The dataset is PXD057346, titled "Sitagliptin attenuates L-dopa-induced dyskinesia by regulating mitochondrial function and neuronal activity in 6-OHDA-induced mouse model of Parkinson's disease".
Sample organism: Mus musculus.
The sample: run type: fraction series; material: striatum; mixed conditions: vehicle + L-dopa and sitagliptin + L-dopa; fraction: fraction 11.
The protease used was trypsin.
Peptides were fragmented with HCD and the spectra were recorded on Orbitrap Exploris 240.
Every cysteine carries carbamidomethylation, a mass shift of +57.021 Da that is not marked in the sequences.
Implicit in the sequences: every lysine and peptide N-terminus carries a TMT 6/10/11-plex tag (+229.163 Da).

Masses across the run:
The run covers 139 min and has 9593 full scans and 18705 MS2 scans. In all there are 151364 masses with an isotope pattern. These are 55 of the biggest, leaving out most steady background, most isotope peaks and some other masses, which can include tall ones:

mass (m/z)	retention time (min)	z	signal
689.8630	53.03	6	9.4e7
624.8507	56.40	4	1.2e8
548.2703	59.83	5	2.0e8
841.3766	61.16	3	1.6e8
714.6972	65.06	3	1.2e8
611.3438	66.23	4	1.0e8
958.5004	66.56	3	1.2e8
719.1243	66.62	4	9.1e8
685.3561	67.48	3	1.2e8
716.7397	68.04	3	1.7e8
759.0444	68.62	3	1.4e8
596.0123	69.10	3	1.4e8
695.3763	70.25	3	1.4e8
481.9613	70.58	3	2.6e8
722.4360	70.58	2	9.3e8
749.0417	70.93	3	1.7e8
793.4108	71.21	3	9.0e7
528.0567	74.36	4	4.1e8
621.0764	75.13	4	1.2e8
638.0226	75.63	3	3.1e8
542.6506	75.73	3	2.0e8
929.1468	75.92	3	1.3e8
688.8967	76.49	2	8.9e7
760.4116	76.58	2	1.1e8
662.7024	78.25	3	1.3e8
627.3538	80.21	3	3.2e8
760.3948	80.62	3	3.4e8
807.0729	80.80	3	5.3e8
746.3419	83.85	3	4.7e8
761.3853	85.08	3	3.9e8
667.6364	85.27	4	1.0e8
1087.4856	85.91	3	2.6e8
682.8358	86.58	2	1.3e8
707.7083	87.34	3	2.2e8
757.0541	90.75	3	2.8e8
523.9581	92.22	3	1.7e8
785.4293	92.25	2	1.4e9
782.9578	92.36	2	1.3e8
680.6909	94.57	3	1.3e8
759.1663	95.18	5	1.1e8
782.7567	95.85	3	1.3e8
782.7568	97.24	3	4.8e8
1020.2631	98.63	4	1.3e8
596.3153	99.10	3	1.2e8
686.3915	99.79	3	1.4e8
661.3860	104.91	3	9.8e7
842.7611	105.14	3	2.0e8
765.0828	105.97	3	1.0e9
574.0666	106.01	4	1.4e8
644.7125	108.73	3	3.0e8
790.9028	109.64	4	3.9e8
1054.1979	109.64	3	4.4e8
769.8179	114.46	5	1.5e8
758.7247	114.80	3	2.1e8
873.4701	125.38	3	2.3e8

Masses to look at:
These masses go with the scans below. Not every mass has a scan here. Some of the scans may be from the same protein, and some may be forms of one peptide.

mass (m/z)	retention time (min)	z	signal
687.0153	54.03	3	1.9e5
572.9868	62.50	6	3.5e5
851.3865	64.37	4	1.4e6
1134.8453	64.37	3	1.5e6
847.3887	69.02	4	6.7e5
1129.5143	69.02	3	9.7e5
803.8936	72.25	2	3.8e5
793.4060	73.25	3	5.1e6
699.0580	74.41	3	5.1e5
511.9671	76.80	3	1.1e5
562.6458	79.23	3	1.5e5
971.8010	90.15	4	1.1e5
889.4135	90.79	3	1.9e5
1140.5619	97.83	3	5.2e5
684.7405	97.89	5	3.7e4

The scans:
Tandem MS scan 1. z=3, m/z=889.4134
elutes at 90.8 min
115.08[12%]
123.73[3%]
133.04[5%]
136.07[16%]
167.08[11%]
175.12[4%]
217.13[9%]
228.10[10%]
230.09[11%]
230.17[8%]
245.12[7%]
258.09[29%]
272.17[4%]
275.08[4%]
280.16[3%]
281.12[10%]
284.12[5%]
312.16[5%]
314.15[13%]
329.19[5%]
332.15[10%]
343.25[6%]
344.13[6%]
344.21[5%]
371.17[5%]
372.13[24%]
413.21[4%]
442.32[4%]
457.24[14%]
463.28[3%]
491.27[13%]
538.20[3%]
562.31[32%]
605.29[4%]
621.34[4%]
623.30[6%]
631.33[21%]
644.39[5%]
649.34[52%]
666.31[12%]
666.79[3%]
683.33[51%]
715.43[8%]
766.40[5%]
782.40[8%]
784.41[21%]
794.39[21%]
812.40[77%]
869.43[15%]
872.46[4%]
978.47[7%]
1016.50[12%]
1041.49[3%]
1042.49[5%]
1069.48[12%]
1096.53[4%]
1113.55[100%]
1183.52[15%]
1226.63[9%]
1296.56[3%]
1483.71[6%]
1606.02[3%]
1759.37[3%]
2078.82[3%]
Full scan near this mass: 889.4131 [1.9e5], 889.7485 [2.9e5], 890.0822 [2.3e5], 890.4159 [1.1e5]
Best candidate: NFASYPCNPCLPFSVPEGAGPR (99%)
Matched peaks: 133.04 (Imm-C(cam)) | 136.07 (Imm-Y) | 175.12 (y1) | 217.13 (internal PF-CO) | 230.09 (internal PC-CO) | 230.17 (intact tag) | 245.12 (internal PF) | 258.09 (internal PC) | 272.17 (y2) | 275.08 (internal CN) | 284.12 (internal PEG) | 312.16 (y3-NH3) | 314.15 (internal PFS-H2O) | 329.19 (y3) | 332.15 (internal PFS) | 344.21 (b1) | 371.17 (internal PCL) | 372.13 (internal PCN) | 457.24 (y5) | 463.28 (a2) | 491.27 (b2) | 562.31 (b3) | 621.34 (a4) | 631.33 (b4-H2O) | 649.34 (b4) | 666.31 (y7-NH3) | 683.33 (y7) | 782.40 (y8) | 784.41 (a5) | 794.39 (b5-H2O) | 812.40 (b5) | 869.43 (y9) | 1016.50 (y10) | 1041.49 (a7) | 1069.48 (b7) | 1096.53 (y11-NH3) | 1113.55 (y11) | 1183.52 (b8) | 1226.63 (y12) | 1483.71 (y14)

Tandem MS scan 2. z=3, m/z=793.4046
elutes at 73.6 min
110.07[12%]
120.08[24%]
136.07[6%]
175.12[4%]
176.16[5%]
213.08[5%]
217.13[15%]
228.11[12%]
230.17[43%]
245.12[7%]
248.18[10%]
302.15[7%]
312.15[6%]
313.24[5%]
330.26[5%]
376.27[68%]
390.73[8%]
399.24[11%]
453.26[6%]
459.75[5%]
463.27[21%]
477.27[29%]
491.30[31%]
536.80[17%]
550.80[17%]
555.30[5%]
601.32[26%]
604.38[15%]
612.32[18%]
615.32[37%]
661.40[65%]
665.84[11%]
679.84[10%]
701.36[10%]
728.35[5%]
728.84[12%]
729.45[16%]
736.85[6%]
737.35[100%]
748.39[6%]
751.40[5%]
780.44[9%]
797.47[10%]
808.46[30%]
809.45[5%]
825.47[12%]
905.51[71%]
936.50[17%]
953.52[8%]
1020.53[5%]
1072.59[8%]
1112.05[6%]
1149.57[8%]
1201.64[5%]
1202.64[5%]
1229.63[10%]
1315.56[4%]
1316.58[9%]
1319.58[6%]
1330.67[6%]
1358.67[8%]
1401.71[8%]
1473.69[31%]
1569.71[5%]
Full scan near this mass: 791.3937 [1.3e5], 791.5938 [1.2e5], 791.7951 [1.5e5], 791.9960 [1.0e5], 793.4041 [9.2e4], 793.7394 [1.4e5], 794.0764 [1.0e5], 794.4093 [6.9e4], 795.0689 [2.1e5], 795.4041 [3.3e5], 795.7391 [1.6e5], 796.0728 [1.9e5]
Best candidate: GREGPVQFEEDPFGLDK (99%)
Matched peaks: 120.08 (Imm-F) | 213.08 (internal DP) | 217.13 (internal PF-CO) | 230.17 (intact tag) | 245.12 (internal PF) | 302.15 (internal PFG) | 376.27 (y1) | 453.26 (y6++) | 477.27 (b7++) | 491.30 (y2) | 550.80 (b8++) | 555.30 (b3-NH3) | 604.38 (y3) | 612.32 (b4-NH3) | 615.32 (b9++) | 661.40 (y4) | 679.84 (b10++) | 728.35 (b11-H2O++) | 728.84 (b11-NH3++) | 737.35 (b11++) | 797.47 (a6) | 808.46 (y5) | 825.47 (b6) | 905.51 (y6) | 936.50 (b7-NH3) | 953.52 (b7) | 1020.53 (y7) | 1149.57 (y8) | 1201.64 (a9) | 1202.64 (a9 iso1) | 1229.63 (b9) | 1330.67 (a10) | 1358.67 (b10) | 1473.69 (b11)

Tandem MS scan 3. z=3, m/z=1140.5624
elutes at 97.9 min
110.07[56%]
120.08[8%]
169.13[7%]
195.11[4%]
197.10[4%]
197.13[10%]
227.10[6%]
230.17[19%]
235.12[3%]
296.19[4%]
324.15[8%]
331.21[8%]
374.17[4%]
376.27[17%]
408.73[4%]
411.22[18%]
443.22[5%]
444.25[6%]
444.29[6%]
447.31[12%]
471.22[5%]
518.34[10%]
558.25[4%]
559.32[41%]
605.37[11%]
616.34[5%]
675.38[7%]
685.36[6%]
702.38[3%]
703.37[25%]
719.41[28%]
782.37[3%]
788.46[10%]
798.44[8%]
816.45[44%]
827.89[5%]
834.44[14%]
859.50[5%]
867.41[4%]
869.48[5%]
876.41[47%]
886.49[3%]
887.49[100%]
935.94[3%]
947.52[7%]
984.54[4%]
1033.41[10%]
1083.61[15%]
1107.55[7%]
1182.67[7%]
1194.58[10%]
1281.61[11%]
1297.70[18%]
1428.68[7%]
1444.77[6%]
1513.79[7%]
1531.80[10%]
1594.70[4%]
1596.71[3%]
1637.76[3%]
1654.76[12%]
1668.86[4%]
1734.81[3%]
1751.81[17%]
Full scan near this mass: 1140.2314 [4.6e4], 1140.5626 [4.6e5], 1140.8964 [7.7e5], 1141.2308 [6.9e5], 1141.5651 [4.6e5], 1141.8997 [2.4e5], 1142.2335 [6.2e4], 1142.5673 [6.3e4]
Best candidate: TLDGSLAPVVDFSHPPEFSSCLDNSAAK (99%)
Matched peaks: 110.07 (Imm-H) | 120.08 (Imm-F) | 169.13 (internal PV-CO) | 195.11 (internal PP) | 197.13 (internal PV) | 227.10 (internal PE) | 230.17 (intact tag) | 235.12 (internal HP) | 296.19 (internal PVV) | 324.15 (internal PPE) | 331.21 (b1) | 374.17 (internal PEF) | 376.27 (y1) | 411.22 (internal PVVD) | 444.29 (b2) | 447.31 (y2) | 471.22 (internal PPEF) | 518.34 (y3) | 558.25 (internal PPEFS) | 559.32 (b3) | 605.37 (y4) | 616.34 (b4) | 675.38 (a5) | 685.36 (b5-H2O) | 702.38 (y5-NH3) | 703.37 (b5) | 719.41 (y5) | 788.46 (a6) | 798.44 (b6-H2O) | 816.45 (b6) | 827.89 (y13++) | 834.44 (y6) | 859.50 (a7) | 867.41 (y14-H2O++) | 869.48 (b7-H2O) | 876.41 (y14++) | 887.49 (b7) | 935.94 (y15-H2O++) | 947.52 (y7) | 984.54 (b8) | 1083.61 (b9) | 1107.55 (y8) | 1182.67 (b10) | 1194.58 (y9) | 1281.61 (y10) | 1297.70 (b11) | 1428.68 (y11) | 1444.77 (b12) | 1513.79 (b13-H2O) | 1531.80 (b13) | 1654.76 (y13) | 1668.86 (b14) | 1751.81 (y14)

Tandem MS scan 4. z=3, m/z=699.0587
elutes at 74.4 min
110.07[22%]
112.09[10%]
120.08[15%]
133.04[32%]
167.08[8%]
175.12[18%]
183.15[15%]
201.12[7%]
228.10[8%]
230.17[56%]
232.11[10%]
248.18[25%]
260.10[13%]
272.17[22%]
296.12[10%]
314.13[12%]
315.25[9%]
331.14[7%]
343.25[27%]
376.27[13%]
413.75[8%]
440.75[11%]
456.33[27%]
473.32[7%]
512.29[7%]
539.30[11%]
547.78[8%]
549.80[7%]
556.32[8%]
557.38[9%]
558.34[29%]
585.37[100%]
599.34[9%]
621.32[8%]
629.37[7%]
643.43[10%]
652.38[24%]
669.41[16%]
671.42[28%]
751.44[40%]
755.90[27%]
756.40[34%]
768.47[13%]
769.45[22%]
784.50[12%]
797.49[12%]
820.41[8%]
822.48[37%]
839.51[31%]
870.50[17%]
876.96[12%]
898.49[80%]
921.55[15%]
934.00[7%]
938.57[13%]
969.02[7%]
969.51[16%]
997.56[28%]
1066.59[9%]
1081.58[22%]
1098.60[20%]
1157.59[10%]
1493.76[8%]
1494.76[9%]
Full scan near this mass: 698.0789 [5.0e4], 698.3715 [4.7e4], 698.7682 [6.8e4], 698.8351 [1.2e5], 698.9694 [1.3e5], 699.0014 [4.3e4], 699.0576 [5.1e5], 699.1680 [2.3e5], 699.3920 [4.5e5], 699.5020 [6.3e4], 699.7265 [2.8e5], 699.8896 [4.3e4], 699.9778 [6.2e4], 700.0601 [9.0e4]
Best candidate: LLEPSEVCVAVLQRPR (99%)
Matched peaks: 112.09 (Imm-R-NH3) | 133.04 (Imm-C(cam)) | 175.12 (y1) | 230.17 (intact tag) | 232.11 (internal VC-CO) | 260.10 (internal VC) | 272.17 (y2) | 296.12 (internal EPS-H2O) | 314.13 (internal EPS) | 315.25 (a1) | 331.14 (internal CVA) | 343.25 (b1) | 456.33 (b2) | 539.30 (y4-NH3) | 549.80 (y9++) | 556.32 (y4) | 557.38 (a3) | 585.37 (b3) | 599.34 (y10++) | 652.38 (y5-NH3) | 669.41 (y5) | 751.44 (b5-H2O) | 755.90 (y13++) | 756.40 (y13++ iso1) | 768.47 (y6) | 769.45 (b5) | 820.41 (y14++) | 822.48 (y7-NH3) | 839.51 (y7) | 870.50 (a6) | 876.96 (y15++) | 898.49 (b6) | 921.55 (y8-NH3) | 938.57 (y8) | 997.56 (b7) | 1081.58 (y9-NH3) | 1098.60 (y9) | 1157.59 (b8) | 1493.76 (y13-NH3) | 1494.76 (y13-NH3 iso1)

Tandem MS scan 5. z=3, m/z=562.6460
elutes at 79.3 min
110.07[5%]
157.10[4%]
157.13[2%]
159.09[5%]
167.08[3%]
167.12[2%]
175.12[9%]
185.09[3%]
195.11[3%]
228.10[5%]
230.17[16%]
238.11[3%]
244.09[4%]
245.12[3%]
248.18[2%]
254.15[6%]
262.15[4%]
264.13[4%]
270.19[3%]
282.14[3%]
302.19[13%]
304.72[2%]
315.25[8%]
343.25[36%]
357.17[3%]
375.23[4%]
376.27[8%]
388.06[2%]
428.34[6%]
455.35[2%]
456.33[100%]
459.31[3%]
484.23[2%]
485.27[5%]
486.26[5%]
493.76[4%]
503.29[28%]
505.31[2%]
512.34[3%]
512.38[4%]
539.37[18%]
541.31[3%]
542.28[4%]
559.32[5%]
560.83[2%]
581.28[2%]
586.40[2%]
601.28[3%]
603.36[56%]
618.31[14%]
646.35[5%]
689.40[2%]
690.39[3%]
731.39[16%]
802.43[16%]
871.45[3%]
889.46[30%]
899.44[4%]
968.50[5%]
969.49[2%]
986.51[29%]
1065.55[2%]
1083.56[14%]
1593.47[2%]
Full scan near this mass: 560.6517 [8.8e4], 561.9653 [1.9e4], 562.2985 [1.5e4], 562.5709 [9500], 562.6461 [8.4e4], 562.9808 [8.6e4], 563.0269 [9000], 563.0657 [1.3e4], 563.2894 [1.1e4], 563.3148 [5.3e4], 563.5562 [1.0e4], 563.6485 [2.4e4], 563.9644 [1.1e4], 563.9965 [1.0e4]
Best candidate: IIM(+15.99)PPSALDQLSR (99%)
Matched peaks: 157.10 (internal PS-CO) | 167.08 (internal PS-H2O) | 167.12 (internal PP-CO) | 175.12 (y1) | 185.09 (internal PS) | 195.11 (internal PP) | 230.17 (intact tag) | 244.09 (internal DQ) | 245.12 (y2-NH3) | 262.15 (y2) | 264.13 (internal PPS-H2O) | 282.14 (internal PPS) | 315.25 (a1) | 343.25 (b1) | 357.17 (internal LDQ) | 375.23 (y3) | 428.34 (a2) | 456.33 (b2) | 484.23 (internal PSALD) | 485.27 (y4-H2O) | 486.26 (y4-NH3) | 493.76 (y9++) | 503.29 (y4) | 539.37 (b3-CH4SO) | 541.31 (precursor-CH4SO+++) | 542.28 (y10++) | 581.28 (internal PPSALD) | 601.28 (y5-NH3) | 603.36 (b3) | 618.31 (y5) | 731.39 (y6) | 802.43 (y7) | 871.45 (y8-H2O) | 889.46 (y8) | 968.50 (y9-H2O) | 969.49 (y9-NH3) | 986.51 (y9) | 1065.55 (y10-H2O) | 1083.56 (y10)

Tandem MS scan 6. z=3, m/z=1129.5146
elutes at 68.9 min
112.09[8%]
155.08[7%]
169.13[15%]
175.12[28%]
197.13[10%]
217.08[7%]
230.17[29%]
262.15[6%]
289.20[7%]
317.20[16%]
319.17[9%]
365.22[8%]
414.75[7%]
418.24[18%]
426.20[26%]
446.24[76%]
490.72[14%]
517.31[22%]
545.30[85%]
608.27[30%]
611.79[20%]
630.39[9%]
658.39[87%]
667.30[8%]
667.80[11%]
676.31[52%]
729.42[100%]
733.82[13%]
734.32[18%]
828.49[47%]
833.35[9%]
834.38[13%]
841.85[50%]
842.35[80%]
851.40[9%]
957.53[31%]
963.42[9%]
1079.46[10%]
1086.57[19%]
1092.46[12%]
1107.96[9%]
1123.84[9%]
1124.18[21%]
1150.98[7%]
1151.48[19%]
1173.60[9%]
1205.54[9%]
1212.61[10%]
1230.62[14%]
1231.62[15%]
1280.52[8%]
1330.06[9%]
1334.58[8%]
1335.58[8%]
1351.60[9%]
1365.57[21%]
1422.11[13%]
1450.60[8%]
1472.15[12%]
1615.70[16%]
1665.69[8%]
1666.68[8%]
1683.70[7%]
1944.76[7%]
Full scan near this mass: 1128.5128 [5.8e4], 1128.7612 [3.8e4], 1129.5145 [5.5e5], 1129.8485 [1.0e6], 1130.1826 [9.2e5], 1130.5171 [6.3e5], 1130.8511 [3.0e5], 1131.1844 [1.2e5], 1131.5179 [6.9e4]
Best candidate: SEVIAVEESGPVYDSEDELEESRGTMGSR (99%)
Matched peaks: 112.09 (Imm-R-NH3) | 155.08 (internal GP) | 169.13 (internal PV-CO) | 175.12 (y1) | 197.13 (internal PV) | 217.08 (internal ES) | 230.17 (intact tag) | 262.15 (y2) | 289.20 (a1) | 317.20 (b1) | 319.17 (y3) | 418.24 (a2) | 426.20 (y8++) | 446.24 (b2) | 490.72 (y9++) | 517.31 (a3) | 545.30 (b3) | 608.27 (y6) | 611.79 (y11++) | 630.39 (a4) | 658.39 (b4) | 667.30 (y12-H2O++) | 667.80 (y12-H2O++ iso1) | 676.31 (y12++) | 729.42 (b5) | 733.82 (y13++) | 734.32 (y13++ iso1) | 828.49 (b6) | 833.35 (y15-NH3++) | 834.38 (y8-NH3) | 841.85 (y15++) | 842.35 (y15++ iso1) | 851.40 (y8) | 957.53 (b7) | 963.42 (y9-NH3) | 1086.57 (b8) | 1092.46 (y10-NH3) | 1123.84 (precursor-NH3+++) | 1124.18 (precursor-NH3+++ iso1) | 1150.98 (y21++) | 1151.48 (y21++ iso1) | 1173.60 (b9) | 1205.54 (y11-NH3) | 1212.61 (b10-H2O) | 1230.62 (b10) | 1231.62 (b10 iso1) | 1334.58 (y12-NH3) | 1335.58 (y12-NH3 iso1) | 1351.60 (y12) | 1665.69 (y15-NH3) | 1666.68 (y15-NH3 iso1)

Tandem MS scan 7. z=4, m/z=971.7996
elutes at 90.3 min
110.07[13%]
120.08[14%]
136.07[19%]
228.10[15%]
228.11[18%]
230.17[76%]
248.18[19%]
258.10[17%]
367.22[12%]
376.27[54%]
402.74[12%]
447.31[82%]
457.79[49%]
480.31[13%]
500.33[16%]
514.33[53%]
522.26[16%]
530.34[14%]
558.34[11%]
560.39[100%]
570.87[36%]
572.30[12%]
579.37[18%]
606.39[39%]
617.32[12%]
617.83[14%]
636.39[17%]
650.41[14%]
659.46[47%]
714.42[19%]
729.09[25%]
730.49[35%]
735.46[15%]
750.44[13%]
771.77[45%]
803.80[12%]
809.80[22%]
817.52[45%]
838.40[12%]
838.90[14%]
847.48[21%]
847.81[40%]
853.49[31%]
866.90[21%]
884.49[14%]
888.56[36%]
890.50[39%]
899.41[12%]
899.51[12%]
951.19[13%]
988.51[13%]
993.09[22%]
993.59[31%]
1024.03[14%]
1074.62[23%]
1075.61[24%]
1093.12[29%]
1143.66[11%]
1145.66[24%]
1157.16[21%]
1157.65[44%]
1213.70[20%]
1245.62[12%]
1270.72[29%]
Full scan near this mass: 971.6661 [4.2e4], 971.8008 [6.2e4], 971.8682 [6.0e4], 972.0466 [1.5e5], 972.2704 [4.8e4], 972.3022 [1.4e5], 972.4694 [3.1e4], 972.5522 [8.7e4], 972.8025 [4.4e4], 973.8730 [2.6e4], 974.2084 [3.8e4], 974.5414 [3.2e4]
Best candidate: KQAQILASEAEKAEQINQAAGEASAVLAK (99%)
Matched peaks: 230.17 (intact tag) | 258.10 (internal EQ) | 376.27 (y1) | 447.31 (y2) | 457.79 (b4++) | 514.33 (b5++) | 558.34 (internal AEK) | 560.39 (y3) | 570.87 (b6++) | 606.39 (b7++) | 659.46 (y4) | 714.42 (b9++) | 729.09 (b14+++) | 730.49 (y5) | 771.77 (b15+++) | 817.52 (y6) | 847.48 (b17+++) | 847.81 (b17+++ iso1) | 888.56 (y7) | 993.09 (b12++) | 993.59 (b12++ iso1) | 1074.62 (y9) | 1093.12 (b14++) | 1145.66 (y10) | 1157.16 (b15++) | 1157.65 (b15++ iso1) | 1213.70 (b16++) | 1270.72 (b17++)
Another precursor seems to contribute: HLVGVCYTEEEAKALAEEVEVQDGPNDDGEM(+15.99)FMRPGK (5+, m/z 971.47): 480.31 (b2) | 530.34 (y3) | 579.37 (b3) | 636.39 (b4) | 735.46 (b5)

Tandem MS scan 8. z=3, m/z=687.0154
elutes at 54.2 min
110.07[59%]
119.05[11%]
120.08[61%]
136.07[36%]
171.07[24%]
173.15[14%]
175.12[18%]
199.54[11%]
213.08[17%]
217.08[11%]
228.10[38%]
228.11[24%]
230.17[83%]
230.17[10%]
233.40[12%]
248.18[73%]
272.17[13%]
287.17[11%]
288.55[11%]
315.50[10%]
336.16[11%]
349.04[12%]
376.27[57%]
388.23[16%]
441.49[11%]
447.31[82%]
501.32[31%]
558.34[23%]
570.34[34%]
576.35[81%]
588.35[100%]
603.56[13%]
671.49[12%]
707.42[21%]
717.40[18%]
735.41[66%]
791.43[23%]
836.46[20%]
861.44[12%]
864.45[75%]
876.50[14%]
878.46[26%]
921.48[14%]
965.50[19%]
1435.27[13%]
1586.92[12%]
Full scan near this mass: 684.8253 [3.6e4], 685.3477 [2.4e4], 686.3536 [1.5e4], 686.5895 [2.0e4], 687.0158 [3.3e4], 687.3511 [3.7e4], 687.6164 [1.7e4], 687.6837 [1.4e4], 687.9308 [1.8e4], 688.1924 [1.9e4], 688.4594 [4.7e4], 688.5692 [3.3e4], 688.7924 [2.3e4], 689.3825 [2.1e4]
Best candidate: ASLSFETSESSQEAK (99%)
Matched peaks: 120.08 (Imm-F) | 217.08 (internal SE) | 230.17 (intact tag) | 376.27 (y1) | 388.23 (b2) | 447.31 (y2) | 501.32 (b3) | 558.34 (y3-H2O) | 570.34 (b4-H2O) | 576.35 (y3) | 588.35 (b4) | 707.42 (a5) | 717.40 (b5-H2O) | 735.41 (b5) | 791.43 (y5) | 836.46 (a6) | 861.44 (y6-NH3) | 864.45 (b6) | 878.46 (y6) | 965.50 (b7)

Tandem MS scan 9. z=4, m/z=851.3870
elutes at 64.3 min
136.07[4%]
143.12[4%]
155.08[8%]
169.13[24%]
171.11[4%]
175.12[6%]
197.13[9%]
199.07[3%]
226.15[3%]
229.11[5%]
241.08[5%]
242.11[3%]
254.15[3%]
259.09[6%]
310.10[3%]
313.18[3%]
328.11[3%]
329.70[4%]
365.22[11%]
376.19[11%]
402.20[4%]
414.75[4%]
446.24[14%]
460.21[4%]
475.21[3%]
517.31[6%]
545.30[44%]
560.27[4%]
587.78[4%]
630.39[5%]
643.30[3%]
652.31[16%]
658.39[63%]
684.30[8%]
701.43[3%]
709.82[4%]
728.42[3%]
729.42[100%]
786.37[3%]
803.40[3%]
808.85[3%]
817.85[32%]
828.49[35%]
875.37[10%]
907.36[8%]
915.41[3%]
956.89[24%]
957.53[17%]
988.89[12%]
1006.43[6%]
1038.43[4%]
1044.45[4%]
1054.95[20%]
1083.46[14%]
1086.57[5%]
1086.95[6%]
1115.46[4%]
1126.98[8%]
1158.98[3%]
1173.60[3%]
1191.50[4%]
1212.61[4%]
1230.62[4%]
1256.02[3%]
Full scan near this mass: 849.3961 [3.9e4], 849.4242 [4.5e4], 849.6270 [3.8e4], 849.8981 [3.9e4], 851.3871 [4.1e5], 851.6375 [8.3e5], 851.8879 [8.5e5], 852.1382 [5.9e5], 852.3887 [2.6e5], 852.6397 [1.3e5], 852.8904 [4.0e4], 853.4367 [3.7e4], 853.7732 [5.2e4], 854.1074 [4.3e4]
Compared with scan 6, the neutral mass is about 16.00 Da heavier. Recurring here: scan 6's b4, b5, b6, b7, b8, b9, b10 and y1. Shifted by that mass, divided by the ion's charge: scan 6's y12++ to 684.30, y21++ to 1158.98.
Best candidate: SEVIAVEESGPVYDSEDELEESRGTM(+15.99)GSR (99%)
Matched peaks: 136.07 (Imm-Y) | 143.12 (internal AV-CO) | 155.08 (internal GP) | 169.13 (internal PV-CO) | 171.11 (internal AV) | 175.12 (y1) | 197.13 (internal PV) | 229.11 (internal EV) | 241.08 (internal EE-H2O) | 242.11 (internal SGP) | 254.15 (internal GPV) | 259.09 (internal EE) | 402.20 (y4-CH4SO) | 446.24 (b2) | 475.21 (internal PVYD) | 517.31 (a3) | 545.30 (b3) | 560.27 (y6-CH4SO) | 630.39 (a4) | 652.31 (y12-CH4SO++) | 658.39 (b4) | 684.30 (y12++) | 701.43 (a5) | 729.42 (b5) | 803.40 (y8-CH4SO) | 828.49 (b6) | 875.37 (y16-CH4SO++) | 907.36 (y16++) | 956.89 (y17-CH4SO++) | 957.53 (b7) | 988.89 (y17++) | 1006.43 (y18-CH4SO++) | 1038.43 (y18++) | 1054.95 (y19-CH4SO++) | 1083.46 (y20-CH4SO++) | 1086.57 (b8) | 1086.95 (y19++) | 1115.46 (y20++) | 1126.98 (y21-CH4SO++) | 1158.98 (y21++) | 1173.60 (b9) | 1212.61 (b10-H2O) | 1230.62 (b10)

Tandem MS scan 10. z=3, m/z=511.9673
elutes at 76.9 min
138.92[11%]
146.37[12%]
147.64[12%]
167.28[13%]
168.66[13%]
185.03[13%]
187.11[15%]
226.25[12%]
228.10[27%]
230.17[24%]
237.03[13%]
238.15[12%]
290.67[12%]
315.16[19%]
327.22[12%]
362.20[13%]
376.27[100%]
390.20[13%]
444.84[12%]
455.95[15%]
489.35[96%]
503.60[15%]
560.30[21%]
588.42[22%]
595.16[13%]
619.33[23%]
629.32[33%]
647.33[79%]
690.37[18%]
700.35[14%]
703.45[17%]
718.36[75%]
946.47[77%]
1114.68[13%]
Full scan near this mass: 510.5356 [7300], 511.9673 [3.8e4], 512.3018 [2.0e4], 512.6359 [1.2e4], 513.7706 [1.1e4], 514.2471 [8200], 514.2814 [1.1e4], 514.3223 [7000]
Best candidate: CLGSALDVIK (99%)
Matched peaks: 230.17 (intact tag) | 362.20 (a1) | 376.27 (y1) | 390.20 (b1) | 489.35 (y2) | 560.30 (b3) | 588.42 (y3) | 619.33 (a4) | 629.32 (b4-H2O) | 647.33 (b4) | 690.37 (a5) | 700.35 (b5-H2O) | 703.45 (y4) | 718.36 (b5) | 946.47 (b7)

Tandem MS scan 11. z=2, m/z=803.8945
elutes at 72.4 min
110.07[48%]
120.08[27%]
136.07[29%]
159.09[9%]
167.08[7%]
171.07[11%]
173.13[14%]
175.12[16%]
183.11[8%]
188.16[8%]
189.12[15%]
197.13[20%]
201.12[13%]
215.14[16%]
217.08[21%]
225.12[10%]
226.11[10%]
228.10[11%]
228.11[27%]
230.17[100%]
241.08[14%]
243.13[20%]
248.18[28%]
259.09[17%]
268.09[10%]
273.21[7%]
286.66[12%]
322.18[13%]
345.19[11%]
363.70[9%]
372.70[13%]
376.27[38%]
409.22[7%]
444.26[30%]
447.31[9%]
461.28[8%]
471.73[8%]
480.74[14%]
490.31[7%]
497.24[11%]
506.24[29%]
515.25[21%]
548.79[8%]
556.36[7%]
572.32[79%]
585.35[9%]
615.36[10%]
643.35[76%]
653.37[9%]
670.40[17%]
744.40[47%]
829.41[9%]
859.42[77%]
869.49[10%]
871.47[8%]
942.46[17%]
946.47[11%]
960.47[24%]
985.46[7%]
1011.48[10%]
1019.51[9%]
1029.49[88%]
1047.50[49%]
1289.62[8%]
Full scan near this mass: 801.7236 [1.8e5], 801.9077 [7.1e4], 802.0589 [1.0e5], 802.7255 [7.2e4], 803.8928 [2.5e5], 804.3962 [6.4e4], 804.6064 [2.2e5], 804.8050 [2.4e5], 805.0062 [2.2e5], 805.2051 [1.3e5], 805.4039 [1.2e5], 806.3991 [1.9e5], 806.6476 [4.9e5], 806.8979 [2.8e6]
Best candidate: DVQATDTSIEELG (99%)
Matched peaks: 189.12 (y2) | 230.17 (intact tag) | 345.19 (b1) | 444.26 (b2) | 572.32 (b3) | 615.36 (a4) | 643.35 (b4) | 744.40 (b5) | 859.42 (b6) | 942.46 (b7-H2O) | 960.47 (b7) | 1019.51 (a8) | 1029.49 (b8-H2O) | 1047.50 (b8) | 1289.62 (b10)

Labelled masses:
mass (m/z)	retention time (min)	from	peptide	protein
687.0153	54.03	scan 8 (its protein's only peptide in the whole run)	ASLSFETSESSQEAK	Ip6k1 (rests on one peptide)
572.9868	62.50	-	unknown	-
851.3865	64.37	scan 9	SEVIAVEESGPVYDSEDELEESRGTM(+15.99)GSR	Cracdl
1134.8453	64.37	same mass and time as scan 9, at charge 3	SEVIAVEESGPVYDSEDELEESRGTM(+15.99)GSR	Cracdl
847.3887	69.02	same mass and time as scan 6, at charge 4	SEVIAVEESGPVYDSEDELEESRGTMGSR	Cracdl
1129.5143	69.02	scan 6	SEVIAVEESGPVYDSEDELEESRGTMGSR	Cracdl
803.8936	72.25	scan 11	DVQATDTSIEELG	Stoml2
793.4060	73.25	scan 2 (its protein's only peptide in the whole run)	GREGPVQFEEDPFGLDK	Snw1 (rests on one peptide)
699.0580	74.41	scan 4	LLEPSEVCVAVLQRPR	Capn10
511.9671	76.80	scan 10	CLGSALDVIK	Synrg
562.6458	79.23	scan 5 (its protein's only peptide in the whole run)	IIM(+15.99)PPSALDQLSR	Ufd1 (rests on one peptide)
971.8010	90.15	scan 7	KQAQILASEAEKAEQINQAAGEASAVLAK	Stoml2
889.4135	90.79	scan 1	NFASYPCNPCLPFSVPEGAGPR	Capn10
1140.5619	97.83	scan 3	TLDGSLAPVVDFSHPPEFSSCLDNSAAK	Cracdl
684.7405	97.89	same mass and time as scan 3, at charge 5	TLDGSLAPVVDFSHPPEFSSCLDNSAAK	Cracdl

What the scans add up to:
- Scans 1 and 4: 2 peptides of Calpain-10 (Capn10, Q9ESK3). These scans cover residues 371-386 and 528-549 of its 666 residues.
- Scans 3, 6 and 9: 2 peptides of Capping protein inhibiting regulator of actin like (Cracdl, E9Q3M9). These scans cover residues 61-89 and 202-229 of its 1175 residues.
- Scans 7 and 11: 2 peptides of Stomatin-like protein 2, mitochondrial (Stoml2, Q99JB2). These scans cover residues 222-250 and 336-348 of its 353 residues.